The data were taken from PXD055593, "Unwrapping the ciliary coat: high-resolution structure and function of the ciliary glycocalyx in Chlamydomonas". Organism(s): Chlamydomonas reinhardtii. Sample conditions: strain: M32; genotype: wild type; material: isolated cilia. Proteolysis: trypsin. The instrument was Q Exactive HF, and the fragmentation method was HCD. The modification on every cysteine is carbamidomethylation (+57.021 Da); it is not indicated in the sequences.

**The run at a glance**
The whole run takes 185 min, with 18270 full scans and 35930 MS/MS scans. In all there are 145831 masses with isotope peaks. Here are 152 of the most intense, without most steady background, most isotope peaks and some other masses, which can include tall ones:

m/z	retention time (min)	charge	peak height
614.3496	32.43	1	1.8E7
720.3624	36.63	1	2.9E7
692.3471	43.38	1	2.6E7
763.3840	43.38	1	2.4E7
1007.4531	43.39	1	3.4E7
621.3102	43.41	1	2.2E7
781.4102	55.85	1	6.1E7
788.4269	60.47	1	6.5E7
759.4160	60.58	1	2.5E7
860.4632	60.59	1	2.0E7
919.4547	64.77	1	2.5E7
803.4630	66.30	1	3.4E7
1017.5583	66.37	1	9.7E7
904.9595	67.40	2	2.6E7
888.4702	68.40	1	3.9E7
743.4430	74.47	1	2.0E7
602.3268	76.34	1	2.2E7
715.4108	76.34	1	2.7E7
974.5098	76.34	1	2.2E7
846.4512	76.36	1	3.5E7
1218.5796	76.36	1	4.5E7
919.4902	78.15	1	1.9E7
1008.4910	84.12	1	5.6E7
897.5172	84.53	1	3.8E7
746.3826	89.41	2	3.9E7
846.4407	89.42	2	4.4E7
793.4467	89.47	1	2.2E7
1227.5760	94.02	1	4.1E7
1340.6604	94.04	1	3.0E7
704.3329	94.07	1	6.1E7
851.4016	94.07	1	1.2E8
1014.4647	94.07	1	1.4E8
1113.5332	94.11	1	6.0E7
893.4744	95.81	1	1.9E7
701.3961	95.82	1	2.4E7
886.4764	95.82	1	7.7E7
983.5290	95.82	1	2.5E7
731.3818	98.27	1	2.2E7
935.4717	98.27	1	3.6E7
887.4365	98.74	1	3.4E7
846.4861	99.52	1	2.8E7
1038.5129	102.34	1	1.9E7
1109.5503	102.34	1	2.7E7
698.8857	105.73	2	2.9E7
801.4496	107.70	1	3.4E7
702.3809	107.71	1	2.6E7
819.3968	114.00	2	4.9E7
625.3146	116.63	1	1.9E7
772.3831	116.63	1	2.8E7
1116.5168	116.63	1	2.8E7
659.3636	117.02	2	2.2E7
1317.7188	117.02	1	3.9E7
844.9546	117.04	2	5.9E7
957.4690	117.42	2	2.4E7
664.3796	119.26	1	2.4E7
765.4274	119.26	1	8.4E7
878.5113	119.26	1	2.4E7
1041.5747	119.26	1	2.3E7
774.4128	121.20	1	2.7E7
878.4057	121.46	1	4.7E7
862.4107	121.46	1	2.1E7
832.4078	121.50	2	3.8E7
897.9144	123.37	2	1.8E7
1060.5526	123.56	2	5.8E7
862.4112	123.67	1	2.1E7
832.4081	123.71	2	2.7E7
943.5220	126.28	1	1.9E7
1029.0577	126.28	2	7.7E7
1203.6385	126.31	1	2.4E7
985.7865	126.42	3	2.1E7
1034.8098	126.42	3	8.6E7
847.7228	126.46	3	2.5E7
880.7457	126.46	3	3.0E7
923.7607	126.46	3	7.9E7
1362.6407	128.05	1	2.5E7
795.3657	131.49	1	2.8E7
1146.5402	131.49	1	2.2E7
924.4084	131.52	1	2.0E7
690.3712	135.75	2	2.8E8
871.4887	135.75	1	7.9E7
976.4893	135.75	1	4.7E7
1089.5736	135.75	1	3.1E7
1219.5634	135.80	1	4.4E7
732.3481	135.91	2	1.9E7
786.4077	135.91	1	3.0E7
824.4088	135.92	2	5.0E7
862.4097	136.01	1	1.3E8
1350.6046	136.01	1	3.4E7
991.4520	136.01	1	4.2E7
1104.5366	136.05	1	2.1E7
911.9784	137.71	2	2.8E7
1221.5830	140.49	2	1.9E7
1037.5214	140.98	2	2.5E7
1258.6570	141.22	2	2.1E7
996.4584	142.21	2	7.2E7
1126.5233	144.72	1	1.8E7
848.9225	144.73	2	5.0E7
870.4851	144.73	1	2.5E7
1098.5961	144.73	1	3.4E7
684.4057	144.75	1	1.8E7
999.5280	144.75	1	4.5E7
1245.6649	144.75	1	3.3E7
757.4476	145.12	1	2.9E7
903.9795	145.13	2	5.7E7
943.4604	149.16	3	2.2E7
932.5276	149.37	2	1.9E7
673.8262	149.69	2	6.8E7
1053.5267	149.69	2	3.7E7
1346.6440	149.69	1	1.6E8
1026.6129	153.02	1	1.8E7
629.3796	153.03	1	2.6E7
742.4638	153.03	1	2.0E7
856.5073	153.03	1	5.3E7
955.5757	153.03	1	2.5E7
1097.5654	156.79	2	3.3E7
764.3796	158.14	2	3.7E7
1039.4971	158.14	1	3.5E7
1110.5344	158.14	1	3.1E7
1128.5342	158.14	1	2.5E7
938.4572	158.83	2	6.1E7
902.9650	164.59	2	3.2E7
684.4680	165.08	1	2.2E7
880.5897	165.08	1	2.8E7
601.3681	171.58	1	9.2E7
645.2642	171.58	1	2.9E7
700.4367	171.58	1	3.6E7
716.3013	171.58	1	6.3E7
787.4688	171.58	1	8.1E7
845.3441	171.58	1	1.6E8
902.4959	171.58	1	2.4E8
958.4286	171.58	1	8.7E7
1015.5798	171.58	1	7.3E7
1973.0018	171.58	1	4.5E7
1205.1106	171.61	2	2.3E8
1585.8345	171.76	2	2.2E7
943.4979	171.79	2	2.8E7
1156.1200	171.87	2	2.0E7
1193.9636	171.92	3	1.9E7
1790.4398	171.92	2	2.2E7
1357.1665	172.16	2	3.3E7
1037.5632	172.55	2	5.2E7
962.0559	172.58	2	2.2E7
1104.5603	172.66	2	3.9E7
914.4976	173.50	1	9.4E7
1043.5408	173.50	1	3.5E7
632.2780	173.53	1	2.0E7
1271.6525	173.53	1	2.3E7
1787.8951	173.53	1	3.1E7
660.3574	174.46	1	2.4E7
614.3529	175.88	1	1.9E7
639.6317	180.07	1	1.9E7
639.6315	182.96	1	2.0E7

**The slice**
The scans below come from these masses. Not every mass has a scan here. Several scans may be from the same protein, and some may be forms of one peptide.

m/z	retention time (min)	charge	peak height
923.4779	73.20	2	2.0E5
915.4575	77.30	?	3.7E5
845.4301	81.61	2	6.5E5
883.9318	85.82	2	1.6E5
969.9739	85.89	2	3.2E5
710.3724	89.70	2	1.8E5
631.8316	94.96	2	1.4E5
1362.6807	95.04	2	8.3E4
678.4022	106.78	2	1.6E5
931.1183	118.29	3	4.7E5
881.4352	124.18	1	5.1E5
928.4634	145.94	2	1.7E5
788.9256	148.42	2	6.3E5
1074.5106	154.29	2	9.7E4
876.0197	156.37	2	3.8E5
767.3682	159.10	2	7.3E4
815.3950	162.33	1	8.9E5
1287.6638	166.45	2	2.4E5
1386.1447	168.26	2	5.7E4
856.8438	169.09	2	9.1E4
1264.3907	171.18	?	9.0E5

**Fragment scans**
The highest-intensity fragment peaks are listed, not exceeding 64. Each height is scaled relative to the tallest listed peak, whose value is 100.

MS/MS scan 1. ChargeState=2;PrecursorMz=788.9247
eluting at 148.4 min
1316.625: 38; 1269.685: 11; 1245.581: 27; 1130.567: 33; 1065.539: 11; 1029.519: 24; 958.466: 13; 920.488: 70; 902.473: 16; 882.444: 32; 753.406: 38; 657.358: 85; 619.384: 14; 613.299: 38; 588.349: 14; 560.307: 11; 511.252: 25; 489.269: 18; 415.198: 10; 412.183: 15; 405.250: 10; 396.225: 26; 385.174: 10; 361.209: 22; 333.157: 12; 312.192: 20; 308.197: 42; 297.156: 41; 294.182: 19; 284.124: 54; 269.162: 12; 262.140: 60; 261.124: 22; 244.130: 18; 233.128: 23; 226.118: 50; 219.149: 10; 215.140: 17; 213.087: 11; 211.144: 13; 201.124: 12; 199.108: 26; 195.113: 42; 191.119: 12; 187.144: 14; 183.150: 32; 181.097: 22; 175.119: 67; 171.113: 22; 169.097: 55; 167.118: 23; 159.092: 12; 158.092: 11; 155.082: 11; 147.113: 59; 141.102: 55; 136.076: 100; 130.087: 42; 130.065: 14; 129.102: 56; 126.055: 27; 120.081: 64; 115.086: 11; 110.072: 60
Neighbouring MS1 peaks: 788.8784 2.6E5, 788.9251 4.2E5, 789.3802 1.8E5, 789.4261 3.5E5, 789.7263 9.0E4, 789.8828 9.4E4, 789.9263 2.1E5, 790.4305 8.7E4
Top candidate: PPLPTLWDPAGAVDK
Estimated confidence: confident
Peak identities:
m/z 147.11: y1+ +K
m/z 262.14: y2+ +D
m/z 361.21: y3+ +V
m/z 489.27: y5+ +GA
m/z 560.31: y6+ +A
m/z 657.36: y7+ +P
m/z 958.47: y9+ +WD
m/z 195.11: b2+ +PP
m/z 308.20: b3+ +L
m/z 405.25: b4+ +P
m/z 619.38: b6+ +TL
m/z 920.49: b8+ +WD
m/z 129.10: y1-H2O+
m/z 130.09: y1-NH3+
m/z 244.13: y2-H2O+
m/z 902.47: b8-H2O+
m/z 167.12: a2+
m/z 226.12: PAG internal
m/z 284.12: DPA internal
m/z 294.18: LPT-H2O internal
m/z 297.16: PAGA internal
m/z 312.19: LPT internal
m/z 396.23: PAGAV internal
m/z 415.20: LWD internal
m/z 511.25: PAGAVD internal
m/z 613.30: PTLWD internal
m/z 159.09: imm. W

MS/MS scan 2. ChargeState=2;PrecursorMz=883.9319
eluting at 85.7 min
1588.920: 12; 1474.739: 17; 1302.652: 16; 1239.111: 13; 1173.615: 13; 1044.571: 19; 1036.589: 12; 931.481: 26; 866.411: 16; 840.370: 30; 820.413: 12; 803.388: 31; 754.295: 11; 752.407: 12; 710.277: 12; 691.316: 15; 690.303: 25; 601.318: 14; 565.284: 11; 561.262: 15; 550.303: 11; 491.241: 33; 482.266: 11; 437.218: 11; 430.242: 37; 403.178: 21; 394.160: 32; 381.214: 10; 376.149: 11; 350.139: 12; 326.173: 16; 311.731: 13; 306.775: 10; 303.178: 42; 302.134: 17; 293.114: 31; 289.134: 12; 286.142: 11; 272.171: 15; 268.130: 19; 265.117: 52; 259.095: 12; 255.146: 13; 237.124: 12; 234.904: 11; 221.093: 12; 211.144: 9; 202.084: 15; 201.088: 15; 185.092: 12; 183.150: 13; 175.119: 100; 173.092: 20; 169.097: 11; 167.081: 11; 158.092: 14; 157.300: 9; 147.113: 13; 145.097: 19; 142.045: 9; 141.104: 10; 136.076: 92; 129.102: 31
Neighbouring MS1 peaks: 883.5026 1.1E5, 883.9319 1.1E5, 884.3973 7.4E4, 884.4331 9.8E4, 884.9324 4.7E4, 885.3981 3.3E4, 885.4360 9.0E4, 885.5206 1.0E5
Top candidate: YETAEELKLEEEQR
Estimated confidence: confident
Peak identities:
m/z 175.12: y1+ +R
m/z 303.18: y2+ +Q
m/z 561.26: y4+ +EE
m/z 690.30: y5+ +E
m/z 803.39: y6+ +L
m/z 931.48: y7+ +K
m/z 1044.57: y8+ +L
m/z 1173.62: y9+ +E
m/z 1302.65: y10+ +E
m/z 1474.74: y12+ +TA
m/z 293.11: b2+ +YE
m/z 394.16: b3+ +T
m/z 158.09: y1-NH3+
m/z 376.15: b3-H2O+
m/z 265.12: a2+
m/z 145.10: TA-CO internal
m/z 173.09: TA internal
m/z 201.09: AE internal
m/z 302.13: ETA internal
m/z 136.08: imm. Y

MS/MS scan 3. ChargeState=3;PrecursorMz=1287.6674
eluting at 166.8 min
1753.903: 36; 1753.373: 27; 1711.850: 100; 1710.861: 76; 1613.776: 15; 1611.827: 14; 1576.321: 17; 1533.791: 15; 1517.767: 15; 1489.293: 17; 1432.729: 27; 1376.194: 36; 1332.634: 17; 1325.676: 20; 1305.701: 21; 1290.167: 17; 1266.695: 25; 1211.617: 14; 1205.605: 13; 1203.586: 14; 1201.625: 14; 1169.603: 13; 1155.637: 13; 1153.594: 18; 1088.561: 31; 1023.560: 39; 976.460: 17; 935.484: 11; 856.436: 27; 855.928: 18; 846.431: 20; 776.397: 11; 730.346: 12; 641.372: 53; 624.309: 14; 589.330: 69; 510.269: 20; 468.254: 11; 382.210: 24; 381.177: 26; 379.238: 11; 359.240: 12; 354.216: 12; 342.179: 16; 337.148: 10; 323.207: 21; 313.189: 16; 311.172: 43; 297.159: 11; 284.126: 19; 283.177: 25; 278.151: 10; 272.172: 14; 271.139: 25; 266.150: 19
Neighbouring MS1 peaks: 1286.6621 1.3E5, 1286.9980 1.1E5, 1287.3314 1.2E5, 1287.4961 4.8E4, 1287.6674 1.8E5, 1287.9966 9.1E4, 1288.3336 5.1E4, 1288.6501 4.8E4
Top candidate: SVAPPGEASSLLTASASAAAAAYAGPERPPEVPQIAPMAR via the M+1 peak
Estimated confidence: possible
Peak identities:
m/z 1305.70: y12+
m/z 1290.17: y26++
m/z 1325.68: y27++ +A
m/z 1376.19: y28++ +T
m/z 1432.73: y29++ +L
m/z 1489.29: y30++ +L
m/z 1576.32: y32++ +SS
m/z 1611.83: y33++ +A
m/z 1753.37: y36++ +PGE

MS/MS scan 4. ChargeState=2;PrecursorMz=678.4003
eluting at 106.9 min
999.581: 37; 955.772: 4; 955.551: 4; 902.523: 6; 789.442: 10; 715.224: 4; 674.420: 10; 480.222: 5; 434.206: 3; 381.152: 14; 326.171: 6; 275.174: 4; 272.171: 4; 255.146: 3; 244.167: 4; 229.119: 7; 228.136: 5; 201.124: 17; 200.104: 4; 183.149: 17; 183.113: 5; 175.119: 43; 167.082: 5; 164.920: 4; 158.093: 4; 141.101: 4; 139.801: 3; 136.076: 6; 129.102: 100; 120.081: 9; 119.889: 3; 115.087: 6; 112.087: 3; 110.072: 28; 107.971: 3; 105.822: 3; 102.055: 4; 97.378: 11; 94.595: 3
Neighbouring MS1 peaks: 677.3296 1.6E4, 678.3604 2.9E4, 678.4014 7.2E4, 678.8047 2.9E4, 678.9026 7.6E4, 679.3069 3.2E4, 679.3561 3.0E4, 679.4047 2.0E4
Top candidate: EVKPIDITATLR
Estimated confidence: probable
Peak identities:
m/z 175.12: y1+ +R
m/z 674.42: y6+
m/z 789.44: y7+ +D
m/z 902.52: y8+ +I
m/z 999.58: y9+ +P
m/z 229.12: b2+ +EV
m/z 158.09: y1-NH3+
m/z 102.06: a1+
m/z 201.12: a2+
m/z 326.17: PID internal
m/z 112.09: imm. R-NH3

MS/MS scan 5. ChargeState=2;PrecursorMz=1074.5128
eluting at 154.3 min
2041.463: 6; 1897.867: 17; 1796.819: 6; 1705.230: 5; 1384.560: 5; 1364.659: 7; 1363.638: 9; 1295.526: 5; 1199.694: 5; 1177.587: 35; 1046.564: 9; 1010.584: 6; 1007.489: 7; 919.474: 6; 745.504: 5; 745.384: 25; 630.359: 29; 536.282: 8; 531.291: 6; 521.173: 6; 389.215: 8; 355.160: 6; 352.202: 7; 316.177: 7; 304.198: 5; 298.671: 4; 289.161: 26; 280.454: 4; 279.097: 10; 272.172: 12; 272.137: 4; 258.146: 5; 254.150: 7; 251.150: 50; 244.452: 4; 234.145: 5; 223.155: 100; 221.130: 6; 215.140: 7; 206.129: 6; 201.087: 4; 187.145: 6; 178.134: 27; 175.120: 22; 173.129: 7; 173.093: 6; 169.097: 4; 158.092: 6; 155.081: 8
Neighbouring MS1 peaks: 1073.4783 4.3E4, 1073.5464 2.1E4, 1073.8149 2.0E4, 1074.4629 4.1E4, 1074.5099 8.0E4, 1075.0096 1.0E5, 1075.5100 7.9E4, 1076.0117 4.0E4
Top candidate: HITFGGGDADGLFDDVLEGGR
Estimated confidence: confident
Peak identities:
m/z 175.12: y1+ +R
m/z 289.16: y3+ +GG
m/z 531.29: y5+ +LE
m/z 630.36: y6+ +V
m/z 745.38: y7+ +D
m/z 1007.49: y9+ +FD
m/z 1177.59: y11+ +GL
m/z 1363.64: y13+ +AD
m/z 1796.82: y18+
m/z 1897.87: y19+ +T
m/z 251.15: b2+ +HI
m/z 352.20: b3+ +T
m/z 158.09: y1-NH3+
m/z 272.14: y3-NH3+
m/z 223.16: a2+
m/z 187.15: IT-CO internal
m/z 215.14: IT internal

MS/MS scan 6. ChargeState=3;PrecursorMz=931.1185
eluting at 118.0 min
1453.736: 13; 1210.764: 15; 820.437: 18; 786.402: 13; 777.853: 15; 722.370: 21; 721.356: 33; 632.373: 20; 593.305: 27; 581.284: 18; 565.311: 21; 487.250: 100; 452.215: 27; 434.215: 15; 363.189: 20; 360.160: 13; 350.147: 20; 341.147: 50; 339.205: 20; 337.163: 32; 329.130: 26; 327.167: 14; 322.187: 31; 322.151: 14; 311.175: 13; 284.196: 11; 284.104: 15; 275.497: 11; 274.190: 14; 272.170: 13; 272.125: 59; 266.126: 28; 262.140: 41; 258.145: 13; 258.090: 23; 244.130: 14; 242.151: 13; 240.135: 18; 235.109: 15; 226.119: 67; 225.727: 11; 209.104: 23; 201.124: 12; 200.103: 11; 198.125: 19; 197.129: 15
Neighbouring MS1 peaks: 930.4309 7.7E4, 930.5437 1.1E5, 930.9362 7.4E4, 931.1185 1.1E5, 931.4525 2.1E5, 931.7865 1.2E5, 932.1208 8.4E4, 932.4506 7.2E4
Top candidate: GDVLAHQVGVTSEPDHSTMELTPQDK
Estimated confidence: possible
Peak identities:
m/z 262.14: y2+ +DK
m/z 487.25: y4+ +PQ
m/z 244.13: y4++
m/z 272.13: b3+ +GDV
m/z 593.31: b6+ +LAH
m/z 721.36: b7+ +Q
m/z 820.44: b8+ +V
m/z 565.31: a6+
m/z 240.14: GVT-H2O internal
m/z 258.15: GVT internal
m/z 284.20: VLA internal
m/z 322.19: LAH internal
m/z 327.17: TPQ internal
m/z 337.16: AHQ internal
m/z 341.15: PQD internal
m/z 350.15: PDH internal

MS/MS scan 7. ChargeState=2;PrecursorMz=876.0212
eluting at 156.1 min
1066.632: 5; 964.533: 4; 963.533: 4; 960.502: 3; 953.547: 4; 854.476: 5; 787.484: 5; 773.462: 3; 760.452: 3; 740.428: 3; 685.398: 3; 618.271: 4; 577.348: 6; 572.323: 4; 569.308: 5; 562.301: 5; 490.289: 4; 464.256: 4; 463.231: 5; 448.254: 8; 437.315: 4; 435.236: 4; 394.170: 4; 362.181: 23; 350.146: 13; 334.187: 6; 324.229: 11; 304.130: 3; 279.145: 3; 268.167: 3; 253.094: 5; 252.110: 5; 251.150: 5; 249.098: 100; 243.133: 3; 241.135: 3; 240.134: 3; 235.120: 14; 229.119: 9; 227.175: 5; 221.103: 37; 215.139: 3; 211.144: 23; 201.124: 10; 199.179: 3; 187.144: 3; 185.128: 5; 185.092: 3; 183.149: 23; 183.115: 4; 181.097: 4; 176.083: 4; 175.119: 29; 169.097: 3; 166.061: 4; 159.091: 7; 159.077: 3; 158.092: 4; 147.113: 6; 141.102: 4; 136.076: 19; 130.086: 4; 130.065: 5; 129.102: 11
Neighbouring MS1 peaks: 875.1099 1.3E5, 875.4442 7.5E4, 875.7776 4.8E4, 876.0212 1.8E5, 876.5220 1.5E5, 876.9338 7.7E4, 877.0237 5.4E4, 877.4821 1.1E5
Top candidate: [-17.0265]-QHLPIILVNHLTLEK
Estimated confidence: confident
Peak identities:
m/z 147.11: y1+ +K
m/z 490.29: y4+ +TLE
m/z 740.43: y6+ +HL
m/z 854.48: y7+ +N
m/z 953.55: y8+ +V
m/z 1066.63: y9+ +L
m/z 249.10: b2+ +[-17.0265]-QH
m/z 362.18: b3+ +L
m/z 572.32: b5+ +PI
m/z 685.40: b6+ +I
m/z 129.10: y1-H2O+
m/z 130.09: y1-NH3+
m/z 221.10: a2+
m/z 334.19: a3+
m/z 324.23: LPI internal
m/z 437.32: LPII internal

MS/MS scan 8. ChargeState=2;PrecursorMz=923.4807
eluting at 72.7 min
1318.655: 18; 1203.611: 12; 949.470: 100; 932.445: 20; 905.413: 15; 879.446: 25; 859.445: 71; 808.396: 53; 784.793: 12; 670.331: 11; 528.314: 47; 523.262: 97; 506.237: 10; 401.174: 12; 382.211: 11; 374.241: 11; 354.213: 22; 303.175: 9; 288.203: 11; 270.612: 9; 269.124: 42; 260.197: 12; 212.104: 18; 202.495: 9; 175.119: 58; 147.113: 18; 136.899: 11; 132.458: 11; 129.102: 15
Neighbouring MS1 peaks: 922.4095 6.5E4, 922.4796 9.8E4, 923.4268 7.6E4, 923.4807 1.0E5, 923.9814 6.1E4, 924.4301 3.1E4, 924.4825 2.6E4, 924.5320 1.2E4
Top candidate: RLSYVTNDPNASPGNLK
Estimated confidence: probable
Peak identities:
m/z 147.11: y1+ +K
m/z 260.20: y2+ +L
m/z 374.24: y3+ +N
m/z 528.31: y5+ +PG
m/z 949.47: b8+
m/z 129.10: y1-H2O+
m/z 932.45: b8-NH3+
m/z 269.12: PGN internal
m/z 382.21: PGNL internal

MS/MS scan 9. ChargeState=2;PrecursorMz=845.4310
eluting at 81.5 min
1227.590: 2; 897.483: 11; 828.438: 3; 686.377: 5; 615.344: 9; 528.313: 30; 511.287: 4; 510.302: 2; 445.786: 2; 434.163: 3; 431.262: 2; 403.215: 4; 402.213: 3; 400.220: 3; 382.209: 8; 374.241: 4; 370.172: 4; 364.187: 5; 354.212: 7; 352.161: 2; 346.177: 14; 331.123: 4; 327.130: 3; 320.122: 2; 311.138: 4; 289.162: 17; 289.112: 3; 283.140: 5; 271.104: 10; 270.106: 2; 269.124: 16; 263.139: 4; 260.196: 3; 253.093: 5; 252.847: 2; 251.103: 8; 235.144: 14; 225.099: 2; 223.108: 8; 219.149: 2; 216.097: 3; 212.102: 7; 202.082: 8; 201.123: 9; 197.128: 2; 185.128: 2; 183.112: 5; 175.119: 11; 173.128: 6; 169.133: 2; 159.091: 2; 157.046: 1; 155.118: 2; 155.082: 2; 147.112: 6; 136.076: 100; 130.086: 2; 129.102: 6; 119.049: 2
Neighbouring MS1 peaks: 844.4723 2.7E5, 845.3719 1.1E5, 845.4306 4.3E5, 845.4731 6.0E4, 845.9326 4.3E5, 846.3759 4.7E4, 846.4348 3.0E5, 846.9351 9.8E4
Against scan 8, the neutral mass is about 156.10 Da lighter. Shared peaks include that scan's y1+, y2+, y3+ and y5+.
Top candidate: LSYVTNDPNASPGNLK
Estimated confidence: confident
Peak identities:
m/z 147.11: y1+ +K
m/z 260.20: y2+ +L
m/z 374.24: y3+ +N
m/z 431.26: y4+ +G
m/z 528.31: y5+ +P
m/z 615.34: y6+ +S
m/z 686.38: y7+ +A
m/z 897.48: y9+ +PN
m/z 1227.59: y12+ +TND
m/z 201.12: b2+ +LS
m/z 364.19: b3+ +Y
m/z 129.10: y1-H2O+
m/z 130.09: y1-NH3+
m/z 511.29: y5-NH3+
m/z 183.11: b2-H2O+
m/z 346.18: b3-H2O+
m/z 173.13: a2+
m/z 155.08: PG internal
m/z 212.10: PN internal
m/z 216.10: TN internal
m/z 223.11: SY-CO internal
m/z 235.14: YV-CO internal
m/z 251.10: SY internal
m/z 263.14: YV internal
m/z 269.12: PGN internal
m/z 283.14: PNA internal
m/z 327.13: NDP internal
m/z 331.12: TND internal
m/z 370.17: PNAS internal
m/z 382.21: PGNL internal
m/z 136.08: imm. Y

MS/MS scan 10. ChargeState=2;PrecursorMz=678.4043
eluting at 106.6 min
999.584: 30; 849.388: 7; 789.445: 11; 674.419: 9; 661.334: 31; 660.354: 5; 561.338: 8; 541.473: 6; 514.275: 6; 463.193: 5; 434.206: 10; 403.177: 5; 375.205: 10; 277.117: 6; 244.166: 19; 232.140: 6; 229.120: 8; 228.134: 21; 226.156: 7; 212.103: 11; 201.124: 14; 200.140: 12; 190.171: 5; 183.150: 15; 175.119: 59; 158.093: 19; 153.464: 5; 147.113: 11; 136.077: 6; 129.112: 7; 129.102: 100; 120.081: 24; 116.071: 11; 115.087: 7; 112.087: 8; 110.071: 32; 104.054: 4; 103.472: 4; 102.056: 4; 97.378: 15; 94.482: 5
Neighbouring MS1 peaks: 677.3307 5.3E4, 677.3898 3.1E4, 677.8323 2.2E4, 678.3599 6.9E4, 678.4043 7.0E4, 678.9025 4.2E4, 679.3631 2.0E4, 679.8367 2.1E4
The same precursor as scan 4 and at about the same time. Shared peaks include that scan's b2+, y1+, y6+, y7+ and y9+.
Top candidate: EVKPIDITATLR
Estimated confidence: confident
Peak identities:
m/z 175.12: y1+ +R
m/z 561.34: y5+
m/z 674.42: y6+ +I
m/z 789.45: y7+ +D
m/z 999.58: y9+ +PI
m/z 229.12: b2+ +EV
m/z 158.09: y1-NH3+
m/z 102.06: a1+
m/z 201.12: a2+
m/z 112.09: imm. R-NH3
m/z 129.11: imm. R

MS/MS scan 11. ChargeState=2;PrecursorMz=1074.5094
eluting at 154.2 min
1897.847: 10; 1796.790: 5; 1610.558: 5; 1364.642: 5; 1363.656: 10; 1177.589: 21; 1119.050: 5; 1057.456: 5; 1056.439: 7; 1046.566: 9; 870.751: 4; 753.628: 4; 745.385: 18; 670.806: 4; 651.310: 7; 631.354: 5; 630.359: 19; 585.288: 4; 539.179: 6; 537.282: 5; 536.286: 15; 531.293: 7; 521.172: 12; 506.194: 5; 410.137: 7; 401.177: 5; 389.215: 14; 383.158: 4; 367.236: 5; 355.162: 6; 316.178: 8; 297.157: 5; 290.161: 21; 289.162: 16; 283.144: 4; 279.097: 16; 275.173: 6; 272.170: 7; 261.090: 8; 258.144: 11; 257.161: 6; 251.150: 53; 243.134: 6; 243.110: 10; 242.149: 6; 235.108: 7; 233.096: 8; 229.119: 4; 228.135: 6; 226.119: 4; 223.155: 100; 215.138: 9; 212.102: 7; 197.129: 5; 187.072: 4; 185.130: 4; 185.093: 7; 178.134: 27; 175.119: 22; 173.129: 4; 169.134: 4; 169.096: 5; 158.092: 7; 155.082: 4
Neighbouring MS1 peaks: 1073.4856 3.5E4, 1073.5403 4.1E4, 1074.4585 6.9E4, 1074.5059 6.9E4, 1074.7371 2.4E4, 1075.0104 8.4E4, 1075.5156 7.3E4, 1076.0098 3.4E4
The same precursor as scan 5 and at about the same time. The peaks in common include scan 5's y3+, y5+, y6+, y7+, y11+, y13+, y18+ and y19+.
Top candidate: HITFGGGDADGLFDDVLEGGR
Estimated confidence: probable
Peak identities:
m/z 175.12: y1+ +R
m/z 289.16: y3+ +GG
m/z 531.29: y5+ +LE
m/z 630.36: y6+ +V
m/z 745.39: y7+ +D
m/z 1177.59: y11+
m/z 1363.66: y13+ +AD
m/z 1796.79: y18+
m/z 1897.85: y19+ +T
m/z 251.15: b2+ +HI
m/z 158.09: y1-NH3+
m/z 401.18: y4-NH3+
m/z 223.16: a2+
m/z 187.07: DA internal
m/z 197.13: IT-H2O internal
m/z 215.14: IT internal
m/z 243.13: LE internal

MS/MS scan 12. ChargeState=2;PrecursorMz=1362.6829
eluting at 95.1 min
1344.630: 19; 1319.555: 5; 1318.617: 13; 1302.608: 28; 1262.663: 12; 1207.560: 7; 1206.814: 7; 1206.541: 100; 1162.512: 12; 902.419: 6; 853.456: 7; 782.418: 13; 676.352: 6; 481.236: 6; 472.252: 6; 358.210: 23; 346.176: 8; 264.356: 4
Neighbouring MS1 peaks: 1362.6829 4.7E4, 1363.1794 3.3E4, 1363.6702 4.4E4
Top candidate: LSYISNDANGAAVNAPPGSAAPAAANPGGK via the M+1 peak
Estimated confidence: possible
Alternatives: LSYISNDAN[+0.9840]GAAVNAPPGSAAPAAANPGGK [unlikely]
Peak identities (best match):
m/z 358.21: y4+
m/z 472.25: y5+ +N
m/z 782.42: y9+
m/z 853.46: y10+ +A
m/z 1262.66: y15+
m/z 346.18: b3-H2O+

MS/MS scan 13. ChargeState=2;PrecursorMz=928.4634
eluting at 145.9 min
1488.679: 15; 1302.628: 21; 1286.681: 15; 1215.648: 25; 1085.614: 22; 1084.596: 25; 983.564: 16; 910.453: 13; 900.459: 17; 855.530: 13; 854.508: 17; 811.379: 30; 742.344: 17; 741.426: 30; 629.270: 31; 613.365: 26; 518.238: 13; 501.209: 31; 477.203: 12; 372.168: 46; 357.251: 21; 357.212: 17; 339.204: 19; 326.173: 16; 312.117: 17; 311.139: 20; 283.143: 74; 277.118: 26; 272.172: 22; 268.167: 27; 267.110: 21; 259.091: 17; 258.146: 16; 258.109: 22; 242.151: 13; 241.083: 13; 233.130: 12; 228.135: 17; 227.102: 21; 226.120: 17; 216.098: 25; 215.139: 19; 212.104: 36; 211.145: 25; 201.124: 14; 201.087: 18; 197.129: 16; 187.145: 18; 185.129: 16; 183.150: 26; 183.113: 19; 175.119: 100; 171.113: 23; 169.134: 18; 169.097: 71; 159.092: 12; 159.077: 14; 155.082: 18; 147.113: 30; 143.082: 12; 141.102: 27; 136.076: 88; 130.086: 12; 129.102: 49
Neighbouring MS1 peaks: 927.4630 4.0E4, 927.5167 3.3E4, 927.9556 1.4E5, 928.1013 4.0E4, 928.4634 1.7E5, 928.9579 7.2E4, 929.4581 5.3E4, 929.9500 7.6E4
Top candidate: YFEEAMTELGAPEVLR via the M+1 peak
Estimated confidence: confident
Peak identities:
m/z 175.12: y1+ +R
m/z 613.37: y5+
m/z 741.43: y7+ +GA
m/z 854.51: y8+ +L
m/z 983.56: y9+ +E
m/z 1084.60: y10+ +T
m/z 1215.65: y11+ +M
m/z 1286.68: y12+ +A
m/z 311.14: b2+ +YF
m/z 283.14: a2+
m/z 226.12: GAP internal
m/z 242.15: LGA internal
m/z 326.17: PEV internal
m/z 339.20: LGAP internal
m/z 136.08: imm. Y

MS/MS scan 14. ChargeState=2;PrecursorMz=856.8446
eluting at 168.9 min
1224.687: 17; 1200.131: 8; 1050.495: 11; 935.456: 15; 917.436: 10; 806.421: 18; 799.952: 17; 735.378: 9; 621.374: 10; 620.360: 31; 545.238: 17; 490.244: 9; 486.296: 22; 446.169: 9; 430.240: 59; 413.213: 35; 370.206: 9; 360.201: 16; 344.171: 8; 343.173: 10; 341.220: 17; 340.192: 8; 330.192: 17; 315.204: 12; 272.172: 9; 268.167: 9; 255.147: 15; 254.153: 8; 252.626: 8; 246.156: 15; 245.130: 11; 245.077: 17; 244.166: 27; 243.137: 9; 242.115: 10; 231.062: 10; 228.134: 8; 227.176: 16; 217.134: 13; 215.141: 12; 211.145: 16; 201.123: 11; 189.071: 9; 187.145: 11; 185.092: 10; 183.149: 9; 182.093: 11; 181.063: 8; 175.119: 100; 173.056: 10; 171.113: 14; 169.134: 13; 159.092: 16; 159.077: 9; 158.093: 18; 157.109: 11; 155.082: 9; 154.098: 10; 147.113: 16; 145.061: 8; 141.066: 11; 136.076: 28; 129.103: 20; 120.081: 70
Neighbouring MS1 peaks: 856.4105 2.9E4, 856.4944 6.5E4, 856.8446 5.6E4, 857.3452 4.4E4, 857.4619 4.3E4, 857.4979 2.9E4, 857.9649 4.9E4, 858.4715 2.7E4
Top candidate: unassigned

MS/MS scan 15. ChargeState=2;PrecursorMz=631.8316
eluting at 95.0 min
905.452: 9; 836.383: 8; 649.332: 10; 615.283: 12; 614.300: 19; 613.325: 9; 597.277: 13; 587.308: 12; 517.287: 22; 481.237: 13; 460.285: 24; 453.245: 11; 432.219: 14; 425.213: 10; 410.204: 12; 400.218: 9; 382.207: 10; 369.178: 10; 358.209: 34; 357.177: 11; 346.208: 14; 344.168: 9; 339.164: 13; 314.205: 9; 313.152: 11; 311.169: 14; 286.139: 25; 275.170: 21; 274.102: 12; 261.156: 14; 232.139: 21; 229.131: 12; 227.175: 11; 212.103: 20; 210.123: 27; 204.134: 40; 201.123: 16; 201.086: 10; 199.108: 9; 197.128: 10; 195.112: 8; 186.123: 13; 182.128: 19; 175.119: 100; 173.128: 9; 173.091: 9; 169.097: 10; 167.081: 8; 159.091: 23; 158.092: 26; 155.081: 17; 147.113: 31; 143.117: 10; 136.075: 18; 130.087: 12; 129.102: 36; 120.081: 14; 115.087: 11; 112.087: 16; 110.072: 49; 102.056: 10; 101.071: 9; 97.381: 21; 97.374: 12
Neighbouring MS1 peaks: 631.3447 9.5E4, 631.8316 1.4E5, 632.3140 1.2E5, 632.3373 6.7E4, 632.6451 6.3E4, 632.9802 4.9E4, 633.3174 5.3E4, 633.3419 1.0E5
Top candidate: PPGSAAPAAANPGGK
Estimated confidence: confident
Peak identities:
m/z 147.11: y1+ +K
m/z 204.13: y2+ +G
m/z 261.16: y3+ +G
m/z 358.21: y4+ +P
m/z 195.11: b2+ +PP
m/z 339.16: b4+ +GS
m/z 410.20: b5+ +A
m/z 481.24: b6+ +A
m/z 649.33: b8+ +PA
m/z 905.45: b11+ +AAN
m/z 129.10: y1-H2O+
m/z 130.09: y1-NH3+
m/z 186.12: y2-H2O+
m/z 311.17: a4+
m/z 382.21: a5+
m/z 453.25: a6+

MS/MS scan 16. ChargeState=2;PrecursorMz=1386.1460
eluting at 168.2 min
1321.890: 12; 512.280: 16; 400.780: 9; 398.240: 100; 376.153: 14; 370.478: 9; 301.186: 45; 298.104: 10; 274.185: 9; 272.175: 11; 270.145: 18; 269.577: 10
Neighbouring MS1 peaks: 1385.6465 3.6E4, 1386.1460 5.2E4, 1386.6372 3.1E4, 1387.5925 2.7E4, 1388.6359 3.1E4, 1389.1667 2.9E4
Top candidate: LDM[+15.9949]AQDWATTNTLDFFDVSANPPGK via the M+1 peak
Estimated confidence: possible
Peak identities:
m/z 301.19: y3+ +PGK
m/z 398.24: y4+ +P
m/z 512.28: y5+ +N
m/z 376.15: b3+ +LDM[+15.9949]

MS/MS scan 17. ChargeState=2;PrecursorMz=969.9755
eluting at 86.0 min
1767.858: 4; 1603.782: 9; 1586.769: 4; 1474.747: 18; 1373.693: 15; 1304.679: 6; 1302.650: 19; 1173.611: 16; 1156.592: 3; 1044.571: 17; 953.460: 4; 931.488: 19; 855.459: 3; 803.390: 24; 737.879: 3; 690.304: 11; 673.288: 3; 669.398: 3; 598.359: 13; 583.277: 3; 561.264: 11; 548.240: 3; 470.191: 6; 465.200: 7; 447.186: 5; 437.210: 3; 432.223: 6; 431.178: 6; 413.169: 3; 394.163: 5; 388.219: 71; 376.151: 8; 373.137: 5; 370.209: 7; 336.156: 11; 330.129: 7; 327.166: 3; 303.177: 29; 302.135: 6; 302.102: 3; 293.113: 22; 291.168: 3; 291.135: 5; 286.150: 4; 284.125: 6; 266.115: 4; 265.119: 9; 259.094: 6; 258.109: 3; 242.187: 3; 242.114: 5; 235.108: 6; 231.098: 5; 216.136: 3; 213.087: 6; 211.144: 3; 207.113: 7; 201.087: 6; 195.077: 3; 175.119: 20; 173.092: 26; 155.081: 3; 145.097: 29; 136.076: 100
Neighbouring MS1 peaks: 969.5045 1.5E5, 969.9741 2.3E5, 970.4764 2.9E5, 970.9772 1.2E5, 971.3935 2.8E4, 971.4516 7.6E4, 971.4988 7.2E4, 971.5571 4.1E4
Against scan 2, the neutral mass is about 172.09 Da heavier. Shared peaks include that scan's y4+, y5+, y6+, y7+, y8+, y9+, y10+ and y12+. Shifted by that mass: that scan's b2+ to 465.20 (b4+ here).
Top candidate: TAYETAEELKLEEEQR
Estimated confidence: confident
Peak identities:
m/z 175.12: y1+ +R
m/z 303.18: y2+ +Q
m/z 432.22: y3+ +E
m/z 561.26: y4+ +E
m/z 690.30: y5+ +E
m/z 803.39: y6+ +L
m/z 931.49: y7+ +K
m/z 1044.57: y8+ +L
m/z 1173.61: y9+ +E
m/z 1302.65: y10+ +E
m/z 1373.69: y11+ +A
m/z 1474.75: y12+ +T
m/z 737.88: y12++
m/z 1603.78: y13+ +E
m/z 173.09: b2+ +TA
m/z 336.16: b3+ +Y
m/z 465.20: b4+ +E
m/z 286.15: y2-NH3+
m/z 673.29: y5-NH3+
m/z 1156.59: y9-NH3+
m/z 1586.77: y13-NH3+
m/z 155.08: b2-H2O+
m/z 447.19: b4-H2O+
m/z 548.24: b5-H2O+
m/z 145.10: a2+
m/z 201.09: AE internal
m/z 207.11: AY-CO internal
m/z 213.09: ET-H2O internal
m/z 231.10: ET internal
m/z 235.11: AY internal
m/z 242.19: LK internal
m/z 258.11: EQ internal
m/z 259.09: EE internal
m/z 265.12: YE-CO internal
m/z 284.13: ETA-H2O internal
m/z 293.11: YE internal
m/z 302.14: ETA internal
m/z 330.13: AEE internal
m/z 376.15: YET-H2O internal
m/z 394.16: YET internal
m/z 431.18: ETAE internal
m/z 136.08: imm. Y

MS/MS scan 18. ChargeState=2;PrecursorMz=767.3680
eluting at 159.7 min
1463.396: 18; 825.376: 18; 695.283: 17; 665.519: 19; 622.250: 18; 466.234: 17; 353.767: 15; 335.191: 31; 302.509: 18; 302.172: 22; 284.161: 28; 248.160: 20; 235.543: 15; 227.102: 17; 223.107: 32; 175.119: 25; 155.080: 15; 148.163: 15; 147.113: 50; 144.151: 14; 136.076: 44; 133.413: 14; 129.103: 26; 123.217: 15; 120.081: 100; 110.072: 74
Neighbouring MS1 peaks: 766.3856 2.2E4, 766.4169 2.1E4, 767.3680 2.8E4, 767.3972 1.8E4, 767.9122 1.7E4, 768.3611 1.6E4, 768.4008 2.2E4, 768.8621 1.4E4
Top candidate: no reliable match

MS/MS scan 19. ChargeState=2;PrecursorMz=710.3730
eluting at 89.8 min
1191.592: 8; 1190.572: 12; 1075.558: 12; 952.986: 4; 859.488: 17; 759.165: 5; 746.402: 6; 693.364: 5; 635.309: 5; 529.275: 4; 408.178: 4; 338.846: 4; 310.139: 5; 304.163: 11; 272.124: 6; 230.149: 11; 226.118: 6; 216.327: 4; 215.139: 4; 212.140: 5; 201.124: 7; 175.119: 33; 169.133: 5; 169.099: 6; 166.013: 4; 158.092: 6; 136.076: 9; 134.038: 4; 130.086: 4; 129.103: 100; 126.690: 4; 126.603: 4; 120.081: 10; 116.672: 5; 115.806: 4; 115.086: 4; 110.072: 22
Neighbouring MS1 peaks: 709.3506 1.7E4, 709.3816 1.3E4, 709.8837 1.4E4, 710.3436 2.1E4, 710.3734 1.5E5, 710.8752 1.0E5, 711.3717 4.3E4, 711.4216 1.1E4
Top candidate: TKDTDLSLLEER
Estimated confidence: probable
Peak identities:
m/z 175.12: y1+ +R
m/z 304.16: y2+ +E
m/z 746.40: y6+
m/z 859.49: y7+ +L
m/z 1075.56: y9+ +TD
m/z 1190.57: y10+ +D
m/z 230.15: b2+ +TK
m/z 158.09: y1-NH3+
m/z 529.28: y9-H2O++
m/z 212.14: b2-H2O+

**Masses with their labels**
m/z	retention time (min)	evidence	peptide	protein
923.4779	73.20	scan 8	RLSYVTNDPNASPGNLK	PPM-type phosphatase domain-containing protein (A8HQG8)
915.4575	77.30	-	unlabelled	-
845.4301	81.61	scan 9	LSYVTNDPNASPGNLK	PPM-type phosphatase domain-containing protein (A8HQG8)
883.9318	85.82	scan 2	YETAEELKLEEEQR	Trichohyalin-plectin-homology domain-containing protein (A0A2K3DZY8)
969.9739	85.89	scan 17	TAYETAEELKLEEEQR	Trichohyalin-plectin-homology domain-containing protein (A0A2K3DZY8)
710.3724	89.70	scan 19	TKDTDLSLLEER	Trichohyalin-plectin-homology domain-containing protein (A0A2K3DZY8)
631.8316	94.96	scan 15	PPGSAAPAAANPGGK	PPM-type phosphatase domain-containing protein (A8HQG8)
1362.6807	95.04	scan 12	LSYISNDANGAAVNAPPGSAAPAAANPGGK via the M+1 peak (only a guess)	PPM-type phosphatase domain-containing protein (A8HQG8), if the peptide is right
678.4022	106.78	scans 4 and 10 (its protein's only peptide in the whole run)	EVKPIDITATLR	IFT27 (rests on one peptide)
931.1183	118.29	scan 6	GDVLAHQVGVTSEPDHSTMELTPQDK (uncertain)	PPM-type phosphatase domain-containing protein (A8HQG8), if the peptide is right
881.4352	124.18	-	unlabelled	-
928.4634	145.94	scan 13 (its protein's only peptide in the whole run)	YFEEAMTELGAPEVLR via the M+1 peak	Globin (A0A2K3CTN8) (rests on one peptide)
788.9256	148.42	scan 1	PPLPTLWDPAGAVDK	Uncharacterized protein (A0A2K3E6N2)
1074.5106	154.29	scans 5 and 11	HITFGGGDADGLFDDVLEGGR	Uncharacterized protein (A0A2K3E6N2)
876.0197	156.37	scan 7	[-17.0265]-QHLPIILVNHLTLEK	PPM-type phosphatase domain-containing protein (A8HQG8)
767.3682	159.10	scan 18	unlabelled	-
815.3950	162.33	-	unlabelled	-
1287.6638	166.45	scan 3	SVAPPGEASSLLTASASAAAAAYAGPERPPEVPQIAPMAR via the M+1 peak (uncertain)	Uncharacterized protein (A0A2K3E6N2), if the peptide is right
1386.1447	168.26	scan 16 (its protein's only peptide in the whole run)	LDM[+15.9949]AQDWATTNTLDFFDVSANPPGK via the M+1 peak (uncertain)	IFT27, if the peptide is right (rests on one peptide)
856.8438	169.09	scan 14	unlabelled	-
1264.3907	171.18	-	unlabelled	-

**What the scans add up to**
- Scans 1, 5 and 11: 2 peptides of Uncharacterized protein (CHLRE_01g029350v5, A0A2K3E6N2). These scans cover residues 2-16 and 798-818 of its 945 residues. Scan 3 may belong here too.
- Scans 2, 17 and 19: 3 peptides of Trichohyalin-plectin-homology domain-containing protein (CHLRE_02g073500v5, A0A2K3DZY8). These scans cover residues 104-115 and 258-273 of its 502 residues.
- Scans 7, 8, 9 and 15: 4 peptides of PPM-type phosphatase domain-containing protein (CHLRE_01g030200v5, A8HQG8). These scans cover residues 70-84, 92-108 and 200-214 of its 424 residues. Scans 6 and 12 may belong here too.